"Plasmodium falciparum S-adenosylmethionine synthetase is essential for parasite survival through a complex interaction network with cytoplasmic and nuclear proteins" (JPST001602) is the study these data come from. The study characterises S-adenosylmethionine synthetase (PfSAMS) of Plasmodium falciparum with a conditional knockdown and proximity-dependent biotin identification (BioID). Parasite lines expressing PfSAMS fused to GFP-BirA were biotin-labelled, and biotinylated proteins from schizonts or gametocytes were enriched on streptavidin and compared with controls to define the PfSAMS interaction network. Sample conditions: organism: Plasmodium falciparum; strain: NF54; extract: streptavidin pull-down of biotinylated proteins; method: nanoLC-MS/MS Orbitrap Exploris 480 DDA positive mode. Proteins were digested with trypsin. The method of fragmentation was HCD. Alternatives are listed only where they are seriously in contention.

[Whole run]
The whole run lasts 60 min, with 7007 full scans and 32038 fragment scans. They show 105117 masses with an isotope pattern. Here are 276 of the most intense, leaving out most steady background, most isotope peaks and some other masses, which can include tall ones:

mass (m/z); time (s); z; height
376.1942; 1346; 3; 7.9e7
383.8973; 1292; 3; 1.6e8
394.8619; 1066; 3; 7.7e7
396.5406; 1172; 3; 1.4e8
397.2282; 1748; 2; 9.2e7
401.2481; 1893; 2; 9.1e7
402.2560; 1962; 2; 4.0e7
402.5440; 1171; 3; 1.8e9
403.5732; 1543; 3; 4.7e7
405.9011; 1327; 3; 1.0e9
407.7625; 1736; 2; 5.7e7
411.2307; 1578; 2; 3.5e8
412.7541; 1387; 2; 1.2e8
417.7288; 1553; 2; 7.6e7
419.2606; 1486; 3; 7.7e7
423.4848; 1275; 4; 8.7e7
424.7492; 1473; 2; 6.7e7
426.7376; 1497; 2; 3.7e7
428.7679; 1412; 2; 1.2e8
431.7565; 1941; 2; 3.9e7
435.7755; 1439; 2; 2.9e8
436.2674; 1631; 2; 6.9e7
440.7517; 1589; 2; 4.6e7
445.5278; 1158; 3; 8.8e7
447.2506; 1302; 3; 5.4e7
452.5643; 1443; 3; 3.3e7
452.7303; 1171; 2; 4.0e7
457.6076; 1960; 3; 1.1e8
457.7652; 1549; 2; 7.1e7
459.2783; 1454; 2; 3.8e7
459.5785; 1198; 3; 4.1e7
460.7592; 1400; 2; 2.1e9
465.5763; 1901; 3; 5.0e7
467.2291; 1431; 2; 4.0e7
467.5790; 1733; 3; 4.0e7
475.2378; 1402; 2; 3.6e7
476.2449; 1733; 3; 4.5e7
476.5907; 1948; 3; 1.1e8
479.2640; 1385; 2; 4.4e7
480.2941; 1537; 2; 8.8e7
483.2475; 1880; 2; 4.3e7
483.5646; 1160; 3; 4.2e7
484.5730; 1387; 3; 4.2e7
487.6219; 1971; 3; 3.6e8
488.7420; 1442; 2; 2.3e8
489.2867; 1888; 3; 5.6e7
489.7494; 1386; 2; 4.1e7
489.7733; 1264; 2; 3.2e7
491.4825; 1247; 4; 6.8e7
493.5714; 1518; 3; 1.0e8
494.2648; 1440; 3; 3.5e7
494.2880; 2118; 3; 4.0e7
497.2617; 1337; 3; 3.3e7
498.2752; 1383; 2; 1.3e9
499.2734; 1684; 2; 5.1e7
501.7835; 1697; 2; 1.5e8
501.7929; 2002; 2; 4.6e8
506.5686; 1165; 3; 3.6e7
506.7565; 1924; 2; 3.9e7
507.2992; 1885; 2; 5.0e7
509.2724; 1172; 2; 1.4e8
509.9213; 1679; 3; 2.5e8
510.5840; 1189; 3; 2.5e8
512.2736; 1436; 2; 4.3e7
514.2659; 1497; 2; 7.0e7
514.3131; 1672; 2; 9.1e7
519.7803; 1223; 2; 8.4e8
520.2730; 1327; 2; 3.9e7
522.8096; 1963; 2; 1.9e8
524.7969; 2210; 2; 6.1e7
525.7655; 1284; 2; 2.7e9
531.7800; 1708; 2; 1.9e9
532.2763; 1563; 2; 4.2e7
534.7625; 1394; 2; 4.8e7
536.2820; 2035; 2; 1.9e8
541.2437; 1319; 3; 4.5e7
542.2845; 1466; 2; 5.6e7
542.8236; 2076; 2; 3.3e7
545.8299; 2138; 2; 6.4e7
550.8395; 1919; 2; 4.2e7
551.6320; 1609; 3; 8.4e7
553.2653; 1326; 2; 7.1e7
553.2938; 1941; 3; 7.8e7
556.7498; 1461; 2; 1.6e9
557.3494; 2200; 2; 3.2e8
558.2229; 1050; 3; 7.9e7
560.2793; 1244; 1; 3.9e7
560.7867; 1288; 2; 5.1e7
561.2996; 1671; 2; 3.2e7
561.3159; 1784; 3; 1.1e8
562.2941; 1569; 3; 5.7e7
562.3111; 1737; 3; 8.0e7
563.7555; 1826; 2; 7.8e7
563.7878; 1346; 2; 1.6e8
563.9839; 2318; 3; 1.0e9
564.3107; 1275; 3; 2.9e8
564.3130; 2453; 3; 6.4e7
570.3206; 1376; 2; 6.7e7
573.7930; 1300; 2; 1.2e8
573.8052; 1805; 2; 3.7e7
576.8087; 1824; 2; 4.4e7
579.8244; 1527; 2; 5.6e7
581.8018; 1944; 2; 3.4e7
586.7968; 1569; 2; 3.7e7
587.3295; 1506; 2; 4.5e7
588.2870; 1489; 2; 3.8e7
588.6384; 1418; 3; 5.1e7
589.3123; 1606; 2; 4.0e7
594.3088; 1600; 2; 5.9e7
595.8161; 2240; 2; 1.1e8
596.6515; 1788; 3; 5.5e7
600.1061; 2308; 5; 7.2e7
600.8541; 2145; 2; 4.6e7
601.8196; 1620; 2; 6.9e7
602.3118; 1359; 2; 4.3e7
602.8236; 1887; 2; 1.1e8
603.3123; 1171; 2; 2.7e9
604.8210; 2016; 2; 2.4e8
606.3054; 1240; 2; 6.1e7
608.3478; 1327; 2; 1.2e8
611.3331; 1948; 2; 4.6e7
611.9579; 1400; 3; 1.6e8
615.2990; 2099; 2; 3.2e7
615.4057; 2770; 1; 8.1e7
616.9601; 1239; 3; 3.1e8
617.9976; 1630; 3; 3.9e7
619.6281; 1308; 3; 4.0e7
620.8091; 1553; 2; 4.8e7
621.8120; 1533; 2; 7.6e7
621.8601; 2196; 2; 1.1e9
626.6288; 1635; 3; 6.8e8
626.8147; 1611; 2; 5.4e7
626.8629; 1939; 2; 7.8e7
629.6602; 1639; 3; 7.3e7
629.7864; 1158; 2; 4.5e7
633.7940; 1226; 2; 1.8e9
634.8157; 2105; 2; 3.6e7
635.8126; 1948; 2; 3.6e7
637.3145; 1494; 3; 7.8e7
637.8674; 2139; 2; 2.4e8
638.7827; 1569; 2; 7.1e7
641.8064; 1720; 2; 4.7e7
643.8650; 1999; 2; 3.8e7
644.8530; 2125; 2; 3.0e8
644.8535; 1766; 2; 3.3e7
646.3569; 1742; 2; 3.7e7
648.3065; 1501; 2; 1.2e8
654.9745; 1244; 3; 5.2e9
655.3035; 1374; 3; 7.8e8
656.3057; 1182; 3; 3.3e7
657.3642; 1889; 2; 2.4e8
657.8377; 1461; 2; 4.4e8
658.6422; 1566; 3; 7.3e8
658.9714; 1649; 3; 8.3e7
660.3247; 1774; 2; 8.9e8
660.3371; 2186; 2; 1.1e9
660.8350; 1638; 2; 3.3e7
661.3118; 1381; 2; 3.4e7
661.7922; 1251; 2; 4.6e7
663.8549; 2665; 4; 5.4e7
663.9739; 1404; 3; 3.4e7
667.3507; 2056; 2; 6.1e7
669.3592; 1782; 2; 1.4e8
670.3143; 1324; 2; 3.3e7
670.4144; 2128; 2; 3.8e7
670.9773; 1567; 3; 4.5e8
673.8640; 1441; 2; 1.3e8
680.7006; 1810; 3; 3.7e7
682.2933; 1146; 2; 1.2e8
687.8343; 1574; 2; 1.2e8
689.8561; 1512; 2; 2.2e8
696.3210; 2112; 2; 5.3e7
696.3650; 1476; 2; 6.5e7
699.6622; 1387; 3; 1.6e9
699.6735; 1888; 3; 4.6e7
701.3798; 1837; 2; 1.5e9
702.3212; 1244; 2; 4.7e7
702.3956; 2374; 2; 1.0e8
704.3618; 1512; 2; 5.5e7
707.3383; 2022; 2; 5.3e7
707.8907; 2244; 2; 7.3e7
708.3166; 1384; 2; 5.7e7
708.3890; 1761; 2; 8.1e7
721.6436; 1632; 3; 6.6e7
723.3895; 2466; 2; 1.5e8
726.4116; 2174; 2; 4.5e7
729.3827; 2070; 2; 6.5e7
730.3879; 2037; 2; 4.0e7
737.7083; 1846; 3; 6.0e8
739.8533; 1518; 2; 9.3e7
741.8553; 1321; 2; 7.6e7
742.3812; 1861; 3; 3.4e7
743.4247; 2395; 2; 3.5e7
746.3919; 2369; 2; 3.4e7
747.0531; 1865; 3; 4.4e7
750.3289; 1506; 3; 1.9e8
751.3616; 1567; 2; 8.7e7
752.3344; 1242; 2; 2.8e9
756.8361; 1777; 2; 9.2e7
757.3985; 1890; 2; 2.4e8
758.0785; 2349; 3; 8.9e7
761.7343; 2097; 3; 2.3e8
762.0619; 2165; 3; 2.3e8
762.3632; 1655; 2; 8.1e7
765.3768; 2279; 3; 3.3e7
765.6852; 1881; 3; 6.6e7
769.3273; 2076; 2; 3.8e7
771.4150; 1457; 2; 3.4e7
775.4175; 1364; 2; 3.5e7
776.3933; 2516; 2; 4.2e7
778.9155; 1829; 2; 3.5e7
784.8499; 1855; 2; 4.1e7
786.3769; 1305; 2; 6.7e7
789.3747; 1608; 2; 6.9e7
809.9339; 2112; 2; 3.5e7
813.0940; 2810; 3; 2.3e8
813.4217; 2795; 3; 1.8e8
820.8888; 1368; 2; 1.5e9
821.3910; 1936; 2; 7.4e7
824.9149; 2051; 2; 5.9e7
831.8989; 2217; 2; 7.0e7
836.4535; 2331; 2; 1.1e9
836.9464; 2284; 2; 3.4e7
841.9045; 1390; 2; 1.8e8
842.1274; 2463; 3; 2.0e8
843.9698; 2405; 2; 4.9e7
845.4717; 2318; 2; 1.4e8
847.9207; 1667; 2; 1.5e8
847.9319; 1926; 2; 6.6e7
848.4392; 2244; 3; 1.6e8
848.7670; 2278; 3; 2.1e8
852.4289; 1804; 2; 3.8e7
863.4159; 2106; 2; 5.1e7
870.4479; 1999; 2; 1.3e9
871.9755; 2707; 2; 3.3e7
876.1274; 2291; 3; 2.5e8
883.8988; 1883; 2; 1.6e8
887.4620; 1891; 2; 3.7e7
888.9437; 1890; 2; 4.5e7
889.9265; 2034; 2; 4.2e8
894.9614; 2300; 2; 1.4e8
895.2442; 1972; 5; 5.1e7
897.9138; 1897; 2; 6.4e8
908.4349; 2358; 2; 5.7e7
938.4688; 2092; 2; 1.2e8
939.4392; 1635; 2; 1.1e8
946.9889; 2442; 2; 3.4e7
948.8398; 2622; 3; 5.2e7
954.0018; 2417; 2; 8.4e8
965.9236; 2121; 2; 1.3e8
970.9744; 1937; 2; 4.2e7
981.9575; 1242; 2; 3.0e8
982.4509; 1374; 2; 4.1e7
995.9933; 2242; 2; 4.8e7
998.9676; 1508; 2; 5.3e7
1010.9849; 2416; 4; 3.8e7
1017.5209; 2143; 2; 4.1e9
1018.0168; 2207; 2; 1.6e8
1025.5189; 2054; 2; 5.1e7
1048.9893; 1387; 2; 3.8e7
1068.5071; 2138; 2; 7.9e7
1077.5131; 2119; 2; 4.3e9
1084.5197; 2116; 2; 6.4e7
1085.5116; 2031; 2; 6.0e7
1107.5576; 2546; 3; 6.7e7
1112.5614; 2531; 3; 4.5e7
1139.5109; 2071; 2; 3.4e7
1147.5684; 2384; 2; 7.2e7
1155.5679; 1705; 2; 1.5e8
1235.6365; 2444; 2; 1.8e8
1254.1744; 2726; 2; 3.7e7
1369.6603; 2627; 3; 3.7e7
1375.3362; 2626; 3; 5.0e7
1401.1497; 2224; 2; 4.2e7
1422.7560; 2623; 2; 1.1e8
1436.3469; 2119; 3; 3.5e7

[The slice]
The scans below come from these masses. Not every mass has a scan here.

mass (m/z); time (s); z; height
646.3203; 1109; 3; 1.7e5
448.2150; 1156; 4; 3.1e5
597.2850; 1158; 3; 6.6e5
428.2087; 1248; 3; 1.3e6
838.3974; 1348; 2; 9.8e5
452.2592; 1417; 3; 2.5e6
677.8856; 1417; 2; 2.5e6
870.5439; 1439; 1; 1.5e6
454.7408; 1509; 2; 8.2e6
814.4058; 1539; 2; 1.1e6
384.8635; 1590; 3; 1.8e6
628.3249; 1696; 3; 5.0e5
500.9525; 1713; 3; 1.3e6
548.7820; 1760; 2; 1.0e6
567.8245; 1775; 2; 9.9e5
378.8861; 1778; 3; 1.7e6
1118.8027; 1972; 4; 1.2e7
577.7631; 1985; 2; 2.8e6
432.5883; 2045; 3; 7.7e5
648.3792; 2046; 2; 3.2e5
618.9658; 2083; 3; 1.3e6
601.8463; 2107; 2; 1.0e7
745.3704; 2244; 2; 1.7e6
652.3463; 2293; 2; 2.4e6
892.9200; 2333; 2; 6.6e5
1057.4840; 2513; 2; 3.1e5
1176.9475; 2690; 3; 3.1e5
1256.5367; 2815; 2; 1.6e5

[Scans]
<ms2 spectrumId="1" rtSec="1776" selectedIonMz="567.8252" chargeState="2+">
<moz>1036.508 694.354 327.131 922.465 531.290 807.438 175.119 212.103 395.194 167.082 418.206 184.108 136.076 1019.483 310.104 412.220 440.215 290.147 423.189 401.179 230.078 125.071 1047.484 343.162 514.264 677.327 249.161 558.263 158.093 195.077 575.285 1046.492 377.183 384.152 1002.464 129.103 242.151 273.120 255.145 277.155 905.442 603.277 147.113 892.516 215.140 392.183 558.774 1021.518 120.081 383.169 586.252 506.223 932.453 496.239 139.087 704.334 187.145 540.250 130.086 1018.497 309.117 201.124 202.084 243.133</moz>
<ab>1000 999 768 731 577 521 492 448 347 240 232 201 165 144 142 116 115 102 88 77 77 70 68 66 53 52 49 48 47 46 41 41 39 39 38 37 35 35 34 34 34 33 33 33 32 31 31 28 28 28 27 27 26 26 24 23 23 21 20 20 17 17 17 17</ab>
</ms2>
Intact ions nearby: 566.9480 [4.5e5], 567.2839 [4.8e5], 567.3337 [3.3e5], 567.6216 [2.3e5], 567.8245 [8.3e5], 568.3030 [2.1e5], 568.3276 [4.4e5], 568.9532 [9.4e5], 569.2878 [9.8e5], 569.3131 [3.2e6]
Candidate peptides: {"IEELKDFLK": "moderate, 75%", "none of these": "very low, 25%"}
Peak identities: 120.081 immonium F, 129.103 y1-H2O, 130.086 y1-NH3, 147.113 y1, 215.140 a2, 243.133 b2, 892.516 y7

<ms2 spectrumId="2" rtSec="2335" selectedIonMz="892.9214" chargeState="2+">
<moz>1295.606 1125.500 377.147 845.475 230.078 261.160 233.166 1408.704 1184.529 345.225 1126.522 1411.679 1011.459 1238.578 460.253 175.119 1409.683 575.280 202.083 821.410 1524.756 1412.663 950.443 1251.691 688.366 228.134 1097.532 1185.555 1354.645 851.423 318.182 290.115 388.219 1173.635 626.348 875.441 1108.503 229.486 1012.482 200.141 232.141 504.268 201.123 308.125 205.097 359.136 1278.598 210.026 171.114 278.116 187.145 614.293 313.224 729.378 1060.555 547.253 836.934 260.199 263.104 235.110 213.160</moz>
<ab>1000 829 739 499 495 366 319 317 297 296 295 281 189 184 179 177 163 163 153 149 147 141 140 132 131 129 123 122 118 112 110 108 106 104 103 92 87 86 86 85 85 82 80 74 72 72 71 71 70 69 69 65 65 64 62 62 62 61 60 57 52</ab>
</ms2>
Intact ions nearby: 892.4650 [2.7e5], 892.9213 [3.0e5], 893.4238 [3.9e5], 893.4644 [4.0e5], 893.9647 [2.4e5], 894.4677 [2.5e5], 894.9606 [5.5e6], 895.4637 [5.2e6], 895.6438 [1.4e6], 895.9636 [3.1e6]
Candidate peptides: {"NDFLGINC(cam)YIDDIGR": "very high, 99%"}
Peak identities: 171.114 int(LG), 175.119 y1, 200.141 int(IN-CO), 202.083 a2, 228.134 int(IN), 230.078 b2, 232.141 y2, 233.166 int(FL-CO), 235.110 int(DF-CO), 261.160 int(FL), 263.104 int(DF), 318.182 int(FLG), 345.225 y3, 359.136 b3-H2O, 377.147 b3, 460.253 y4, 547.253 b5, 575.280 y5, 688.366 y6, 851.423 y7, 1011.459 y8, 1125.500 y9, 1238.578 y10, 1295.606 y11, 1408.704 y12

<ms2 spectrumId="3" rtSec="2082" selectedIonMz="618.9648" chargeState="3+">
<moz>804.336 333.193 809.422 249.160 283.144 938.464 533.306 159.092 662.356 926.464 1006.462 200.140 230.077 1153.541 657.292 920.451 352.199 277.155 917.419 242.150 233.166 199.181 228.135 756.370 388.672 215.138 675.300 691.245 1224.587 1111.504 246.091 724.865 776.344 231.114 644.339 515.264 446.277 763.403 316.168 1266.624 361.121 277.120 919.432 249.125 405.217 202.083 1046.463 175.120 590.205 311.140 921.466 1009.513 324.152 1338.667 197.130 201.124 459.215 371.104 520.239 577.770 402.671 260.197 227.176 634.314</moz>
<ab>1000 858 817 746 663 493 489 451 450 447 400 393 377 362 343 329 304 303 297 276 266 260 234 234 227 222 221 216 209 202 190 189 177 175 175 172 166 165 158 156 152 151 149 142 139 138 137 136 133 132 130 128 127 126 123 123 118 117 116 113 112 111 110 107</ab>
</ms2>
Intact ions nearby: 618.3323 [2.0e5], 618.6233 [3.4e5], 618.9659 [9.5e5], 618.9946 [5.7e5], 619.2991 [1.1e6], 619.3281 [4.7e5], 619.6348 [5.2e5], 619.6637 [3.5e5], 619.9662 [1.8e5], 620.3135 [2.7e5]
Candidate peptides: {"ITHYC(cam)ELEFESLWK": "very high, 99%"}
Peak identities: 159.092 immonium W, 197.130 b2-H2O, 201.124 int(SL), 215.138 b2, 249.125 b4-H2O^2, 277.120 int(EF), 316.168 y2-NH3, 333.193 y2, 352.199 b3, 402.671 b6^2, 405.217 y6^2, 446.277 y3, 459.215 b7^2, 515.264 b4, 533.306 y4, 590.205 int(HYC(cam)E), 644.339 y5-H2O, 657.292 b5-H2O, 662.356 y5, 675.300 b5, 776.344 a6, 804.336 b6, 809.422 y6, 917.419 b7, 920.451 y7-H2O, 938.464 y7, 1046.463 b8
Likely also present: NDMNIIFSYVHESER, charge 3, m/z 618.62; its peaks: 175.120 y1, 230.077 b2, 361.121 b3, 520.239 y4, 756.370 y6, 919.432 y7, 1006.462 y8

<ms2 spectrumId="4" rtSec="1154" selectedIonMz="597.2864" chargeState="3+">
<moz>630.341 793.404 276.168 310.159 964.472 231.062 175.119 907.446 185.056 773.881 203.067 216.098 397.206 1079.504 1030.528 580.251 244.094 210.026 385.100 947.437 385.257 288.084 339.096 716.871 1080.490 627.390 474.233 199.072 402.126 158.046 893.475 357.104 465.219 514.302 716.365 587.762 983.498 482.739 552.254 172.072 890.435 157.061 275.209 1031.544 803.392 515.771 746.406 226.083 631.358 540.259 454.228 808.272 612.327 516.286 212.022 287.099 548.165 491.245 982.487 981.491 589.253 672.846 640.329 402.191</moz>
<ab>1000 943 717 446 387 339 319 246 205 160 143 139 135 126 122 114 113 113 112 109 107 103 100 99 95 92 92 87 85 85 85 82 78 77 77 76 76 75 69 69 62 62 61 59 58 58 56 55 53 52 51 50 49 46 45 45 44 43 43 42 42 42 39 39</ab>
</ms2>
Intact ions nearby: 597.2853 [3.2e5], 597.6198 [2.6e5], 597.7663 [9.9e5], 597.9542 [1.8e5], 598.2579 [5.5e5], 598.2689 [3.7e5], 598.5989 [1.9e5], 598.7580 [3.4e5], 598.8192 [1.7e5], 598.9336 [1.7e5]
Candidate peptides: {"NEDSSNIHFDENIKK": "high, 90%"}
Peak identities: 216.098 a2, 226.083 b2-H2O, 244.094 b2, 275.209 y2, 515.771 y8^2, 672.846 y11^2, 716.365 y12^2, 716.871 y12^2 iso1, 746.406 y6, 773.881 y13^2, 893.475 y7, 1030.528 y8

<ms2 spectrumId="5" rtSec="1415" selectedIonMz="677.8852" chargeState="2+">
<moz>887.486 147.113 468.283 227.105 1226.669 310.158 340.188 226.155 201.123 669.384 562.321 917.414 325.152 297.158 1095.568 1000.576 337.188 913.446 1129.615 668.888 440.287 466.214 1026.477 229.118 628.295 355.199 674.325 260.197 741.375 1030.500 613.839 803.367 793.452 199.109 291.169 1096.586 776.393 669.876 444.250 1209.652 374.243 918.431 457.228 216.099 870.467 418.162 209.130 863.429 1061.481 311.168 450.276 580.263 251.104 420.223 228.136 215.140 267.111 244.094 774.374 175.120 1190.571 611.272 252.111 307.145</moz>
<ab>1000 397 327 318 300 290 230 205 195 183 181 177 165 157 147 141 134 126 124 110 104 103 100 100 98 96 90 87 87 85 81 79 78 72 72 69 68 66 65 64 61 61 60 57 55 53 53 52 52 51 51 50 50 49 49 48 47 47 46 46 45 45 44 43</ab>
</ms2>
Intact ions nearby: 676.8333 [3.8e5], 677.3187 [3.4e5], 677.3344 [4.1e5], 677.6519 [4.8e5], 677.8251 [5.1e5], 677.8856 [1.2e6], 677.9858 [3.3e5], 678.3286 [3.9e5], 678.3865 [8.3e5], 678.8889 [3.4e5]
Candidate peptides: {"KPEIPIDSTNIK": "very high, 99%"}
Peak identities: 147.113 y1, 199.109 int(PE-CO), 201.123 int(ID-CO), 209.130 b2-NH3, 216.099 int(TN), 226.155 b2, 227.105 int(PE), 228.136 int(NI), 229.118 int(ID), 260.197 y2, 337.188 b3-H2O, 340.188 int(PEI), 355.199 b3, 374.243 y3, 440.287 a4, 444.250 y8^2, 450.276 b4-H2O, 468.283 b4, 562.321 y5, 613.839 y11^2, 628.295 int(PIDSTN), 668.888 precursor-H2O^2, 793.452 b7, 870.467 y8-NH3, 887.486 y8, 1000.576 y9, 1095.568 b10, 1129.615 y10, 1209.652 y11-NH3, 1226.669 y11

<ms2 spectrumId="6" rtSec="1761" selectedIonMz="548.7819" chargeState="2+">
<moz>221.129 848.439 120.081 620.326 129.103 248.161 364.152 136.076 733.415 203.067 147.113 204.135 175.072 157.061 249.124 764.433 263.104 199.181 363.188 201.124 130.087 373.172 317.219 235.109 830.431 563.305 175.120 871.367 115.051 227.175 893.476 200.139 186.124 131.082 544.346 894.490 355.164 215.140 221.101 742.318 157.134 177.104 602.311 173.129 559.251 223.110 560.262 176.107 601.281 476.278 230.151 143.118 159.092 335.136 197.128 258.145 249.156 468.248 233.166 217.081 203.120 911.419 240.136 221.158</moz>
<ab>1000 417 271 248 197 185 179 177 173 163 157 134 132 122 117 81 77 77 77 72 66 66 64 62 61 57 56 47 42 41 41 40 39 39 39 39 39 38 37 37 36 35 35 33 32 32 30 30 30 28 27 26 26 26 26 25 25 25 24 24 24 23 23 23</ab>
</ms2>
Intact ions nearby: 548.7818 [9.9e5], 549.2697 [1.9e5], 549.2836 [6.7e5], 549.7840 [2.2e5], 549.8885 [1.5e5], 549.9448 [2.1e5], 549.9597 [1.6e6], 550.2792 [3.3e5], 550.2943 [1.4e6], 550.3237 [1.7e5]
Candidate peptides: {"TFDLGSLDTK": "very high, 99%"}
Peak identities: 120.081 immonium F, 129.103 y1-H2O, 130.087 y1-NH3, 147.113 y1, 173.129 int(SL-CO), 201.124 int(SL), 217.081 int(DT), 221.129 a2, 230.151 y2-H2O, 235.109 int(FD-CO), 240.136 int(LGS-H2O), 248.161 y2, 249.124 b2, 258.145 int(LGS), 263.104 int(FD), 363.188 y3, 364.152 b3, 373.172 int(DLGS), 476.278 y4, 563.305 y5, 602.311 y6-H2O, 620.326 y6, 733.415 y7, 830.431 y8-H2O, 848.439 y8

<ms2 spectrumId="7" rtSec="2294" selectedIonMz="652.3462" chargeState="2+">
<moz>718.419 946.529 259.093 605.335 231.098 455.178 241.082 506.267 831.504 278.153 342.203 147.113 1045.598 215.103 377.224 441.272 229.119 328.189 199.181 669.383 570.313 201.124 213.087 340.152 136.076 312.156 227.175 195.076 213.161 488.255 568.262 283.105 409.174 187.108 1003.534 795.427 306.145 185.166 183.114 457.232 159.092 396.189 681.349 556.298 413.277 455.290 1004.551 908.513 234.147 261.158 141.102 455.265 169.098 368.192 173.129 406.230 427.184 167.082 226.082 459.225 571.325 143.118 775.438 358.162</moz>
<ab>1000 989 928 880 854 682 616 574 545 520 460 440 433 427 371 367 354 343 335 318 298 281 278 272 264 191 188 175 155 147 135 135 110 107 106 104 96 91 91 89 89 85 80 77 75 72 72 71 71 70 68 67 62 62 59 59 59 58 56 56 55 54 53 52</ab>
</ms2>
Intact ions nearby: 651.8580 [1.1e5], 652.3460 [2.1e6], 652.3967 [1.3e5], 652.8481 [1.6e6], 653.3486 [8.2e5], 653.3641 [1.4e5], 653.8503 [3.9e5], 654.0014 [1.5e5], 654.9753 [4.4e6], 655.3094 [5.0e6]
Candidate peptides: {"EEVDLLVEVMK": "very high, 99%"}
Peak identities: 147.113 y1, 185.166 int(LV-CO), 187.108 int(VD-CO), 199.181 int(LL-CO), 201.124 int(EV-CO), 213.161 int(LV), 215.103 int(VD), 227.175 int(LL), 229.119 int(EV), 231.098 a2, 241.082 b2-H2O, 259.093 b2, 278.153 y2, 328.189 int(VDL), 340.152 b3-H2O, 342.203 int(DLL), 358.162 b3, 377.224 y3, 441.272 int(VDLL), 455.178 b4-H2O, 455.290 int(LLVE), 457.232 int(EVDL), 459.225 int(VEVM), 488.255 y4-H2O, 506.267 y4, 568.262 b5-H2O, 605.335 y5, 681.349 b6-H2O, 718.419 y6, 831.504 y7, 946.529 y8, 1045.598 y9

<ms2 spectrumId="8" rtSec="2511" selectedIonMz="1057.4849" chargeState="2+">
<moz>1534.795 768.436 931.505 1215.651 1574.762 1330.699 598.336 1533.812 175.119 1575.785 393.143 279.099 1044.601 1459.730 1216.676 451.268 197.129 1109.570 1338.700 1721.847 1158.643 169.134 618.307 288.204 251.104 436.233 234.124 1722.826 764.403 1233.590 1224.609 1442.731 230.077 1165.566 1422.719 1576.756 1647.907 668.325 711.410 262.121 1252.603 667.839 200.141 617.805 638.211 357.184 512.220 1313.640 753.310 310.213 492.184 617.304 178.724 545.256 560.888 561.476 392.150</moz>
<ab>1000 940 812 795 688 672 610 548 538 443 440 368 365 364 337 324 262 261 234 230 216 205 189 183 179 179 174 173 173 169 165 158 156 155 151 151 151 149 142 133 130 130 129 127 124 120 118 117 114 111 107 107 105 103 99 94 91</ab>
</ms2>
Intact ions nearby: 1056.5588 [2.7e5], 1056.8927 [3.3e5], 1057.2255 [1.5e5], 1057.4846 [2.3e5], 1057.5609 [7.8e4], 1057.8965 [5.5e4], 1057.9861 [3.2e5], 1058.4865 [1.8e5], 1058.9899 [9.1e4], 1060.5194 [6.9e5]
Candidate peptides: {"YDNFDEDGNLYGLFYIR": "very high, 99%"}
Peak identities: 175.119 y1, 230.077 int(DN), 234.124 int(NF-CO), 251.104 a2, 262.121 int(NF), 279.099 b2, 288.204 y2, 392.150 int(FDE), 393.143 b3, 451.268 y3, 598.336 y4, 638.211 b5-NH3, 711.410 y5, 768.436 y6, 931.505 y7, 1044.601 y8, 1158.643 y9, 1215.651 y10, 1313.640 y11-NH3, 1330.699 y11, 1459.730 y12, 1574.762 y13, 1721.847 y14

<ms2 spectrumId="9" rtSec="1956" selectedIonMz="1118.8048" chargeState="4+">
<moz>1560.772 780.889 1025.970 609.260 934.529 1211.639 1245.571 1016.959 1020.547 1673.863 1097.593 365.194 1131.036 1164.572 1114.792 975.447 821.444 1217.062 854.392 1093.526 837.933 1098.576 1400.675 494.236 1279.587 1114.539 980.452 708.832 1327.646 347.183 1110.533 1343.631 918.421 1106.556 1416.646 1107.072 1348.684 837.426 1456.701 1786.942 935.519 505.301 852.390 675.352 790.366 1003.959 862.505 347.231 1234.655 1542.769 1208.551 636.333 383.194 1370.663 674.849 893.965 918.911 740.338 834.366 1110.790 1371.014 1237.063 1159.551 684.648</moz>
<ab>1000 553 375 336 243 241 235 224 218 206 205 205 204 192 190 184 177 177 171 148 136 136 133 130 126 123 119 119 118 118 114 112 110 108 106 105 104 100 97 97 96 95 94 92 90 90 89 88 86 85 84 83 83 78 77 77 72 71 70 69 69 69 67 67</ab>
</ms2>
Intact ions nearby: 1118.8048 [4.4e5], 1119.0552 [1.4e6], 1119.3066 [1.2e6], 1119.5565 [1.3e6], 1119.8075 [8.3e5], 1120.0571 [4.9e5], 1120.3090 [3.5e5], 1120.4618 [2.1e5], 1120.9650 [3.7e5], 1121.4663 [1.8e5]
Candidate peptides: unknown

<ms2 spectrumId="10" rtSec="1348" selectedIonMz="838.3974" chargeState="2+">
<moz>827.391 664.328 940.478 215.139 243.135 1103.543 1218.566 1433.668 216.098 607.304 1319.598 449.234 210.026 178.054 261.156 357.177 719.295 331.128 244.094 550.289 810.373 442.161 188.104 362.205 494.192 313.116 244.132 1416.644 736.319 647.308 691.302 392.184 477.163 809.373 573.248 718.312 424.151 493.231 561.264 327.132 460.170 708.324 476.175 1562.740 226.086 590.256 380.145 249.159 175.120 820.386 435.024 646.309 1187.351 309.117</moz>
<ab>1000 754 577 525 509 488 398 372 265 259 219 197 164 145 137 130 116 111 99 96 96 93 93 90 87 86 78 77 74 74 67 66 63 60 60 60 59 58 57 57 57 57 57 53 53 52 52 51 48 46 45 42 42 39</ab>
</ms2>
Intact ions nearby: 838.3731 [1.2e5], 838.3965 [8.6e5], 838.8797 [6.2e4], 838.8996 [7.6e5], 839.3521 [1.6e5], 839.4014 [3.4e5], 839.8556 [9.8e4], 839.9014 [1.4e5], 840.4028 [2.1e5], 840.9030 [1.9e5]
Candidate peptides: {"IENTDYLYGGTSTNK": "very high, 99%"}
Peak identities: 188.104 int(NT-CO), 215.139 a2, 216.098 int(NT), 243.135 b2, 244.094 int(EN), 244.132 y2-NH3, 261.156 y2, 313.116 int(NTD-H2O), 331.128 int(NTD), 357.177 b3, 362.205 y3, 380.145 int(TDY), 392.184 int(DYL), 449.234 y4, 460.170 int(ENTD), 493.231 int(TDYL), 494.192 int(NTDY), 550.289 y5, 573.248 b5, 607.304 y6, 646.309 y7-H2O, 647.308 y7-NH3, 664.328 y7, 708.324 y13-H2O^2, 718.312 b6-H2O, 719.295 b6-NH3, 736.319 b6, 809.373 y8-H2O, 810.373 y8-NH3, 827.391 y8, 940.478 y9, 1103.543 y10, 1218.566 y11, 1319.598 y12, 1416.644 y13-NH3, 1433.668 y13

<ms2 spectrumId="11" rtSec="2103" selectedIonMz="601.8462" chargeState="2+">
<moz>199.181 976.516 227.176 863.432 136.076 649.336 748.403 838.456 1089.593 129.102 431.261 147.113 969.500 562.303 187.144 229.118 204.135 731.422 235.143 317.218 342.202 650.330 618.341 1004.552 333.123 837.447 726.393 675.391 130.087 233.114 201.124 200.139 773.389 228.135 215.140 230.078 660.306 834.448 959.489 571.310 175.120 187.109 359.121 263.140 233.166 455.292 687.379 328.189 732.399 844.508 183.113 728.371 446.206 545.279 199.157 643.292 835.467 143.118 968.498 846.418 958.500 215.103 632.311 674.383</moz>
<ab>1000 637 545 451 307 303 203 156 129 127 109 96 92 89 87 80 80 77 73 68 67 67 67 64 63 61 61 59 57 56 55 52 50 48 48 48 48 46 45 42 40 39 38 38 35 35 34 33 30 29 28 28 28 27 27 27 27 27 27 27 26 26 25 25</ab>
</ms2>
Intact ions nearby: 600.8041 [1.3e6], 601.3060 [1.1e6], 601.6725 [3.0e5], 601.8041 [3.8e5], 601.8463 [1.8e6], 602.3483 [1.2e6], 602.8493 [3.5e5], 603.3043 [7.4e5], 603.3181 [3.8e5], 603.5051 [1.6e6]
Candidate peptides: {"ILLDVSMNLGK": "very high, 99%"}
Peak identities: 129.102 y1-H2O, 130.087 y1-NH3, 147.113 y1, 187.109 y2-NH3, 199.181 a2, 200.139 int(NL-CO), 201.124 int(LD-CO), 204.135 y2, 215.103 int(DV), 227.176 b2, 228.135 int(NL), 229.118 int(LD), 317.218 y3, 328.189 int(LDV), 333.123 int(SMN), 342.202 int(LLD), 431.261 y4, 446.206 int(SMNL), 455.292 b4, 545.279 y5-NH3, 562.303 y5, 632.311 y6-NH3, 649.336 y6, 748.403 y7, 863.432 y8, 958.500 y9-H2O, 959.489 y9-NH3, 976.516 y9, 1089.593 y10

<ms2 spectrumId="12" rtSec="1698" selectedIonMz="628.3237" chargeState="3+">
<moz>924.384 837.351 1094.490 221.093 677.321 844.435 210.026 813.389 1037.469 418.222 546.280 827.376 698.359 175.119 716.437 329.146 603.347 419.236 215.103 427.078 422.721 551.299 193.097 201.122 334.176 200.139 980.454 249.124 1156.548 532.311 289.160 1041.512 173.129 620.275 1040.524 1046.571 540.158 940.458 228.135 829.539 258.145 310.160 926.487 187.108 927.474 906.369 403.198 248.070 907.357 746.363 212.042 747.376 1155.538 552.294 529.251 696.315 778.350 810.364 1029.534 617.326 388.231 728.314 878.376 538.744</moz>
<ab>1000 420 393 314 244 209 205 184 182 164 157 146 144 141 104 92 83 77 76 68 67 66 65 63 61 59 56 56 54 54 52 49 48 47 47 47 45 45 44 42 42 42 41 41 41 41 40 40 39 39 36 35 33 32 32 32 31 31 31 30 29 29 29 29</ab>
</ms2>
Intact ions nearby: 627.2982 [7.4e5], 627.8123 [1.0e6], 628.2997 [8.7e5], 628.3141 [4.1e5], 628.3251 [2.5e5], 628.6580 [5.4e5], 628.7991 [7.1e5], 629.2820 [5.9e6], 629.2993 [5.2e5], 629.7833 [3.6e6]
Candidate peptides: {"GDK(bio)SNVLVPSTFHQK": "very low, 35%", "none of these": "moderate, 65%"}
Peak identities: 258.145 y2-NH3, 422.721 y7^2, 728.314 b5, 747.376 y6, 827.376 b6, 844.435 y7, 926.487 y8-NH3, 940.458 b7

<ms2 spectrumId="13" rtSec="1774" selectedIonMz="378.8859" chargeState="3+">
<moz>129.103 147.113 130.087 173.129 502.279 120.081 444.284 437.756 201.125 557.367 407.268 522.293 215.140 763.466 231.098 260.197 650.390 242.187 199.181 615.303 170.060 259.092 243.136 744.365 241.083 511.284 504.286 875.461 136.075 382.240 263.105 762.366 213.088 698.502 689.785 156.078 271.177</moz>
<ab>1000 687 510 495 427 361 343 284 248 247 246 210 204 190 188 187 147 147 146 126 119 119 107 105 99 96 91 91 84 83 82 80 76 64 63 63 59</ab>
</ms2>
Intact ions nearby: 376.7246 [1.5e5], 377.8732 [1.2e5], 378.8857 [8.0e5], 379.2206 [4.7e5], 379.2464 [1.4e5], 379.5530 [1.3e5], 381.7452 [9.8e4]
Candidate peptides: {"IEELKDFLK": "very high, 99%"}
Peak identities: 120.081 immonium F, 129.103 y1-H2O, 130.087 y1-NH3, 147.113 y1, 215.140 a2, 231.098 int(EE-CO), 241.083 int(EE-H2O), 242.187 y2-H2O, 243.136 b2, 259.092 int(EE), 260.197 y2, 263.105 int(DF), 382.240 y6^2, 407.268 y3, 437.756 y7-H2O^2, 502.279 y8-H2O^2, 504.286 y4-H2O, 511.284 y8^2, 522.293 y4, 650.390 y5, 763.466 y6, 875.461 b7

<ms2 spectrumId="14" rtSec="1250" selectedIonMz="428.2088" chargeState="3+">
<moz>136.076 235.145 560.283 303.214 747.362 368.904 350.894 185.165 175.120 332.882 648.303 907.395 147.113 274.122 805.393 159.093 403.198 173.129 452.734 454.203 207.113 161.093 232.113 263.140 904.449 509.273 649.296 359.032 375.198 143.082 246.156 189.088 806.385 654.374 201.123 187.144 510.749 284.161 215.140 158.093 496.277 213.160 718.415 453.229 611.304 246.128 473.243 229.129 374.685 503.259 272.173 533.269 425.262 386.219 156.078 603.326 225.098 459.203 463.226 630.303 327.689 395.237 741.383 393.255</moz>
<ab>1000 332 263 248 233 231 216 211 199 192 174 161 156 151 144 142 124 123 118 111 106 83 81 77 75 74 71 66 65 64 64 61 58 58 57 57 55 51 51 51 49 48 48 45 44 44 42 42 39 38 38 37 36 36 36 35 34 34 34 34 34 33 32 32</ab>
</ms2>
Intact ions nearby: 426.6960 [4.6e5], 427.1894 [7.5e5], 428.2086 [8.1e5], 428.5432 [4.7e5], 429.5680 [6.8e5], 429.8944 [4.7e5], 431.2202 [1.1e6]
Candidate peptides: {"YVLC(cam)VDDDKR": "very high, 99%"}
Peak identities: 136.076 immonium Y, 158.093 y1-NH3, 175.120 y1, 185.165 int(VL-CO), 213.160 int(VL), 235.145 a2, 246.128 int(LC(cam)-CO), 263.140 b2, 274.122 int(LC(cam)), 303.214 y2, 454.203 y7^2, 510.749 y8^2, 533.269 y4, 560.283 y9^2, 648.303 y5, 747.362 y6, 907.395 y7

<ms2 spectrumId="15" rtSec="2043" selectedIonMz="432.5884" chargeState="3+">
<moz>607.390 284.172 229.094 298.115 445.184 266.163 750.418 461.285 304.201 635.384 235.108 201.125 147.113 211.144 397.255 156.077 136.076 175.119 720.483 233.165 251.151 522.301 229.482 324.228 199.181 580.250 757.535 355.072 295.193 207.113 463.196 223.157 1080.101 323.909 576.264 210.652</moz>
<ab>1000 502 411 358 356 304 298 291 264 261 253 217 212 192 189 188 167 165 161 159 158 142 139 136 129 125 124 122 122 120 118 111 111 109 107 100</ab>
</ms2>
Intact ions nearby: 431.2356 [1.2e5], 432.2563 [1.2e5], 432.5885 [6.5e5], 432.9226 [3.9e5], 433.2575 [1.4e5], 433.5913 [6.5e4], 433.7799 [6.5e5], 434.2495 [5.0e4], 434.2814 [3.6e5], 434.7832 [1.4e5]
Candidate peptides: {"NNSFIIPLIHK": "very high, 99%"}
Peak identities: 147.113 y1, 207.113 int(SF-CO), 211.144 int(IP), 223.157 int(IH-CO), 229.094 b2, 235.108 int(SF), 251.151 int(IH), 266.163 y2-H2O, 284.172 y2, 298.115 b3-H2O, 304.201 y5^2, 324.228 int(IIP), 397.255 y3, 445.184 b4-H2O, 461.285 int(PLIH), 463.196 b4, 607.390 y5, 720.483 y6

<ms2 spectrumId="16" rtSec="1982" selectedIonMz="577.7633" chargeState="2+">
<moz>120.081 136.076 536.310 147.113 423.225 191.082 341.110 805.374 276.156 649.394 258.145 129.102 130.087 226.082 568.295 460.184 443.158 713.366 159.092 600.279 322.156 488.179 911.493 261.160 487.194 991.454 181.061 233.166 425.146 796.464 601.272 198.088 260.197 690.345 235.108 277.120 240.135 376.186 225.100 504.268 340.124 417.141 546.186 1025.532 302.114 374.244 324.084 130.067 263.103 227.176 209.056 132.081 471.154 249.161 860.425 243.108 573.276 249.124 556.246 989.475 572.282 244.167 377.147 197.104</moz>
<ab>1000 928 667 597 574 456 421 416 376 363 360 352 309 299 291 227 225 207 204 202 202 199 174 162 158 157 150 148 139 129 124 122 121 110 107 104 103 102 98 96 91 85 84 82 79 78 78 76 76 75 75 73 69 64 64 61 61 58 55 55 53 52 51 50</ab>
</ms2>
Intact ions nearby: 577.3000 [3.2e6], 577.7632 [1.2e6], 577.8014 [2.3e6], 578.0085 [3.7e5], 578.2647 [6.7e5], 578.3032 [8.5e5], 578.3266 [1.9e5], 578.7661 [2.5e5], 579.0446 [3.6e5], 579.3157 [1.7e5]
Candidate peptides: {"YWDWDELK": "very high, 99%"}
Peak identities: 129.102 y1-H2O, 130.087 y1-NH3, 136.076 immonium Y, 147.113 y1, 159.092 immonium W, 260.197 y2, 322.156 a2, 417.141 int(DWD), 504.268 y4, 546.186 int(DWDE), 690.345 y5, 805.374 y6, 991.454 y7

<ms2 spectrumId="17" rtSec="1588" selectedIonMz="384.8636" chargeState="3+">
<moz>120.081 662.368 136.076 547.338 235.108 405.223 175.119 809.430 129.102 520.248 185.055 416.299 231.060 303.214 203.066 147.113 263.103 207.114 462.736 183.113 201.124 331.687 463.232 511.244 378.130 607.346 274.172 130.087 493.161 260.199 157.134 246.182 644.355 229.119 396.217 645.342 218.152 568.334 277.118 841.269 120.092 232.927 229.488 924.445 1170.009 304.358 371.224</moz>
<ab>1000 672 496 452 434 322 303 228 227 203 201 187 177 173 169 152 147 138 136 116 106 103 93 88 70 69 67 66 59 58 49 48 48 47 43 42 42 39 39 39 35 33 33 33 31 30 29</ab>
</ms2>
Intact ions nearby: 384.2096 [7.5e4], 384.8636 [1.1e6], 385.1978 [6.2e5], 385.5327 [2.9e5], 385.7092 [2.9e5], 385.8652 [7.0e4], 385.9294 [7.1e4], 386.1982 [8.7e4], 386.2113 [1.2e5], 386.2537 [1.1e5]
Candidate peptides: {"LDDFDMLKR": "very high, 99%"}
Peak identities: 120.081 immonium F, 175.119 y1, 201.124 a2, 203.066 int(DD-CO), 229.119 b2, 231.060 int(DD), 235.108 int(DF-CO), 263.103 int(DF), 274.172 y4^2, 303.214 y2, 331.687 y5^2, 378.130 int(DDF), 396.217 y6-H2O^2, 405.223 y6^2, 416.299 y3, 462.736 y7^2, 493.161 int(DDFD), 511.244 y8-H2O^2, 520.248 y8^2, 547.338 y4, 644.355 y5-H2O, 645.342 y5-NH3, 662.368 y5, 809.430 y6

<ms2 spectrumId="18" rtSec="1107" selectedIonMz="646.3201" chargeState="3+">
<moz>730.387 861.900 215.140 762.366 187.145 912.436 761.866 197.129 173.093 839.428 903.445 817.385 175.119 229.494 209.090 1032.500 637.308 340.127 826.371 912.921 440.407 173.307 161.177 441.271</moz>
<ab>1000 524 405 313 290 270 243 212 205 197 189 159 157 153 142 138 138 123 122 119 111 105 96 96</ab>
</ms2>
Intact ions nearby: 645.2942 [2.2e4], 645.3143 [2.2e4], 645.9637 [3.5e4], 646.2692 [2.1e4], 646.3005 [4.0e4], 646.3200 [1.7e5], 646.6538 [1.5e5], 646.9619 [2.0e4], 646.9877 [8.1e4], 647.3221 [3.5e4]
Candidate peptides: {"ITAENSNDSFKPTSGNVR": "high, 90%"}
Peak identities: 173.093 int(TA), 175.119 y1, 187.145 a2, 197.129 b2-H2O, 215.140 b2, 730.387 y7, 761.866 y14^2, 762.366 y14^2 iso1, 817.385 y15-H2O^2, 826.371 y15^2, 861.900 y16^2, 912.436 y17^2

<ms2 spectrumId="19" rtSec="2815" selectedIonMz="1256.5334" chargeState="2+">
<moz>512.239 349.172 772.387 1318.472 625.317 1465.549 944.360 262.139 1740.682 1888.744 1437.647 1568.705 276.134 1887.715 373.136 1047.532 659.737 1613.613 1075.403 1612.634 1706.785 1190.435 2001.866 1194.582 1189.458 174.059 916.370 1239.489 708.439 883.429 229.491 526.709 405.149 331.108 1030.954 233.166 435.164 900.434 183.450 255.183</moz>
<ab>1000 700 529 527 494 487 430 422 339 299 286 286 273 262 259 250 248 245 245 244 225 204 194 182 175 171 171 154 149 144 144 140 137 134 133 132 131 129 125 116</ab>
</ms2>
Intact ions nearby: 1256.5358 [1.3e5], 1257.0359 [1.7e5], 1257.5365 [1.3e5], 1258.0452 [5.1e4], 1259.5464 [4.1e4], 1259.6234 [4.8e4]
Candidate peptides: {"(ac)-MEDQFNHMNEFFQFLYSDK": "very high, 99%"}
Peak identities: 174.059 b1, 262.139 y2, 276.134 int(QF), 349.172 y3, 373.136 int(EDQ), 512.239 y4, 625.317 y5, 659.737 b10^2, 772.387 y6, 883.429 y7-NH3, 900.434 y7, 944.360 b7, 1047.532 y8, 1075.403 b8, 1189.458 b9, 1194.582 y9, 1318.472 b10, 1437.647 y11, 1465.549 b11, 1568.705 y12, 1612.634 b12, 1740.682 b13, 1887.715 b14

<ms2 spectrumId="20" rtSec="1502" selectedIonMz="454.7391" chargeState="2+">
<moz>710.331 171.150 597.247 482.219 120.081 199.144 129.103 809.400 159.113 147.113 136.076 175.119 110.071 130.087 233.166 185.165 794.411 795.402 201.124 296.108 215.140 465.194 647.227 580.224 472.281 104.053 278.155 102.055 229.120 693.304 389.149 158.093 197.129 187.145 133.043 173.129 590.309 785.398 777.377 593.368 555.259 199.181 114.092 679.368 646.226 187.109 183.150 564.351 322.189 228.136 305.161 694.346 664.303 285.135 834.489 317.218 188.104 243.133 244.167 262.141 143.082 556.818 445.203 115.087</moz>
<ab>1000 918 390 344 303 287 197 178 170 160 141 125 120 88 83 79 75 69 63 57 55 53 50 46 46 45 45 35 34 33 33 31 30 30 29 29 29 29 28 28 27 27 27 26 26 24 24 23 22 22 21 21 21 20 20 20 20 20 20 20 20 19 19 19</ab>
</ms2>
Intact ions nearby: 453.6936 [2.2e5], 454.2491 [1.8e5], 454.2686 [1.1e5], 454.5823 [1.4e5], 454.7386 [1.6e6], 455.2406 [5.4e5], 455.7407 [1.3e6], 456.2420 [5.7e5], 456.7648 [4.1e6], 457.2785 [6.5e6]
Candidate peptides: {"VVIDC(cam)FR": "very high, 99%"}
Peak identities: 120.081 immonium F, 133.043 immonium C(cam), 158.093 y1-NH3, 171.150 a2, 175.119 y1, 199.144 b2, 201.124 int(ID-CO), 229.120 int(ID), 305.161 y2-NH3, 322.189 y2, 389.149 int(IDC(cam)), 465.194 y3-NH3, 482.219 y3, 580.224 y4-NH3, 597.247 y4, 693.304 y5-NH3, 710.331 y5, 809.400 y6

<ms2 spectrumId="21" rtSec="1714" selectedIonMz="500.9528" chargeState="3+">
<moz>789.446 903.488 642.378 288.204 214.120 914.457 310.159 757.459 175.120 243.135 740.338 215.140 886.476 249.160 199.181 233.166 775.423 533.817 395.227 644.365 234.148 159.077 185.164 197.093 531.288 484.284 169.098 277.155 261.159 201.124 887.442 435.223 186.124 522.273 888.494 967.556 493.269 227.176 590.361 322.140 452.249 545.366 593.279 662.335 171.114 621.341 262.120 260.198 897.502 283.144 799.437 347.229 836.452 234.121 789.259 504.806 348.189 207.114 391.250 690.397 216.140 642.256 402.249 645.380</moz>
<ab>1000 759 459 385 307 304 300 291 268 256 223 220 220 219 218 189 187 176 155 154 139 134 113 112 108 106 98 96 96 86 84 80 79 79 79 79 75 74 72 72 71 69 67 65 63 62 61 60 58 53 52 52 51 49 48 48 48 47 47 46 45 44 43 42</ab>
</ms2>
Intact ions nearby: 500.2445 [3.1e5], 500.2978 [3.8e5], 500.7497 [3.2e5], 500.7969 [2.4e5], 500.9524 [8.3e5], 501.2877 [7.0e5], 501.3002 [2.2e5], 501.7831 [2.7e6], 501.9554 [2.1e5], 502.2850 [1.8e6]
Candidate peptides: {"SAYLVADHVVVISK": "high, 90%"}
Peak identities: 159.077 b2, 215.140 y4-NH3^2, 234.148 y2, 322.140 b3, 347.229 y3, 391.250 y7^2, 435.223 b4, 484.284 y9^2, 533.817 y10^2, 545.366 y5, 590.361 y11^2, 967.556 y9

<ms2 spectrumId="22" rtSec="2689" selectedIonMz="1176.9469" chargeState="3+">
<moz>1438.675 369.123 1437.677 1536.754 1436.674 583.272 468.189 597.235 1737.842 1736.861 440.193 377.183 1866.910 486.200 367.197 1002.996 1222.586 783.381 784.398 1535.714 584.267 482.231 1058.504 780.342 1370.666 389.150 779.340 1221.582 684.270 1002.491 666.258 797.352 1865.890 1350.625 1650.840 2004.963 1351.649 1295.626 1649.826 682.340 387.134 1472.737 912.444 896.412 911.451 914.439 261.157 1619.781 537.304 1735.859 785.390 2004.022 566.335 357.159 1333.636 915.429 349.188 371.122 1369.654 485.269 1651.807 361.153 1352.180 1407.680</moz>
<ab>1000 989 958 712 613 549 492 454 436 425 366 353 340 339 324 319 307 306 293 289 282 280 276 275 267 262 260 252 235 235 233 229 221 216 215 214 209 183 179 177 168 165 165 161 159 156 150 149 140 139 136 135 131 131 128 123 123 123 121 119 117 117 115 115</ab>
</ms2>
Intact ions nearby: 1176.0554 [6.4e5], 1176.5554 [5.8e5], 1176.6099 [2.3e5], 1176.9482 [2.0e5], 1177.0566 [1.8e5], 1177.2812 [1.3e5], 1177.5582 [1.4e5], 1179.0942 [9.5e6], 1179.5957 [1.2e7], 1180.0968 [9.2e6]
Candidate peptides: {"IGNSLVLQLIDIEDPSSIHSC(cam)TINIQEYINK at M+2": "low, 40%", "IGNSLVLQLIDIEDPSSIHSC(cam)TIN(deam)IQEYINK at M+1": "very low, 10%", "none of these": "low, 50%"}
The 1 Da shift has two readings: isotope or deamidation.
Peak identities for the leading candidate: 261.157 y2, 485.269 b5, 537.304 y4, 566.335 b6-H2O, 1002.491 y17^2, 1002.996 y17^2 iso1, 1351.649 y23^2, 1619.781 y13

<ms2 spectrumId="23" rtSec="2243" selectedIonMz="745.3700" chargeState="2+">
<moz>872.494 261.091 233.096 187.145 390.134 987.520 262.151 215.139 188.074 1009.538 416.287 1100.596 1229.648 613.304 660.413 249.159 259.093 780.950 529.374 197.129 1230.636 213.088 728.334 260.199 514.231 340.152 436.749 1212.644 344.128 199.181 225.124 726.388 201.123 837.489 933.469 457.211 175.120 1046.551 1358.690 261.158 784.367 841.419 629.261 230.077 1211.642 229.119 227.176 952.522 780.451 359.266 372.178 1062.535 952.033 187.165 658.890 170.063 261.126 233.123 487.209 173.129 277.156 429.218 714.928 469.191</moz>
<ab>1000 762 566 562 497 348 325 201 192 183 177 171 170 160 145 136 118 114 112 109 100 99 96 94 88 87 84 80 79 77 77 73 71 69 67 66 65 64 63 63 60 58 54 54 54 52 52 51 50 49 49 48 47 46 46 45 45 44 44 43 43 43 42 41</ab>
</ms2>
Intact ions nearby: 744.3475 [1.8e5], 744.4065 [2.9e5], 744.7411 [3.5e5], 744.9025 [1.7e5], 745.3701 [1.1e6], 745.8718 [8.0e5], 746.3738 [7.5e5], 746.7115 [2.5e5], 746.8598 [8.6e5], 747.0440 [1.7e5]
Candidate peptides: {"MEELDPDMLGVLK": "very high, 99%"}
Peak identities: 201.123 int(LD-CO), 213.088 int(DP), 229.119 int(LD), 233.096 a2, 259.093 int(EE), 260.199 y2, 261.091 b2, 344.128 int(PDM), 359.266 y3, 372.178 int(EEL), 390.134 b3, 416.287 y4, 436.749 y8^2, 457.211 int(PDML), 487.209 int(EELD), 514.231 int(PDMLG), 529.374 y5, 613.304 int(PDMLGV), 660.413 y6, 872.494 y8, 987.520 y9, 1100.596 y10, 1211.642 y11-H2O, 1212.644 y11-H2O iso1, 1229.648 y11, 1358.690 y12

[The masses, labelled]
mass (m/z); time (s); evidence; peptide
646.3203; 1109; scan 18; ITAENSNDSFKPTSGNVR
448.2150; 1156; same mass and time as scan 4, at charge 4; NEDSSNIHFDENIKK
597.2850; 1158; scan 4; NEDSSNIHFDENIKK
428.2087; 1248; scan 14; YVLC(cam)VDDDKR
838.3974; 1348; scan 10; IENTDYLYGGTSTNK
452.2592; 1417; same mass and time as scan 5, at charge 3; KPEIPIDSTNIK
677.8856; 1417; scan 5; KPEIPIDSTNIK
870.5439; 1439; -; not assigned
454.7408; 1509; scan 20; VVIDC(cam)FR
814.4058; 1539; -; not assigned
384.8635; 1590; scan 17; LDDFDMLKR
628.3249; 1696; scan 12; GDK(bio)SNVLVPSTFHQK (only a guess)
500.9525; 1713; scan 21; SAYLVADHVVVISK
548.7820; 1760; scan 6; TFDLGSLDTK
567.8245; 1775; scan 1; IEELKDFLK (uncertain)
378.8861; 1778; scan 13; IEELKDFLK
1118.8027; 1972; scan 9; not assigned
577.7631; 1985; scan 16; YWDWDELK
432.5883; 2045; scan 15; NNSFIIPLIHK
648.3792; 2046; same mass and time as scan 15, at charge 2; NNSFIIPLIHK
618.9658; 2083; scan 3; ITHYC(cam)ELEFESLWK
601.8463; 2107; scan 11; ILLDVSMNLGK
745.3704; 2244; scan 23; MEELDPDMLGVLK
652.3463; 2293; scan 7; EEVDLLVEVMK
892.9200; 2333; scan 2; NDFLGINC(cam)YIDDIGR
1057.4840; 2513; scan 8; YDNFDEDGNLYGLFYIR
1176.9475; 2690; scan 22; IGNSLVLQLIDIEDPSSIHSC(cam)TINIQEYINK at M+2 (only a guess)
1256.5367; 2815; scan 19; (ac)-MEDQFNHMNEFFQFLYSDK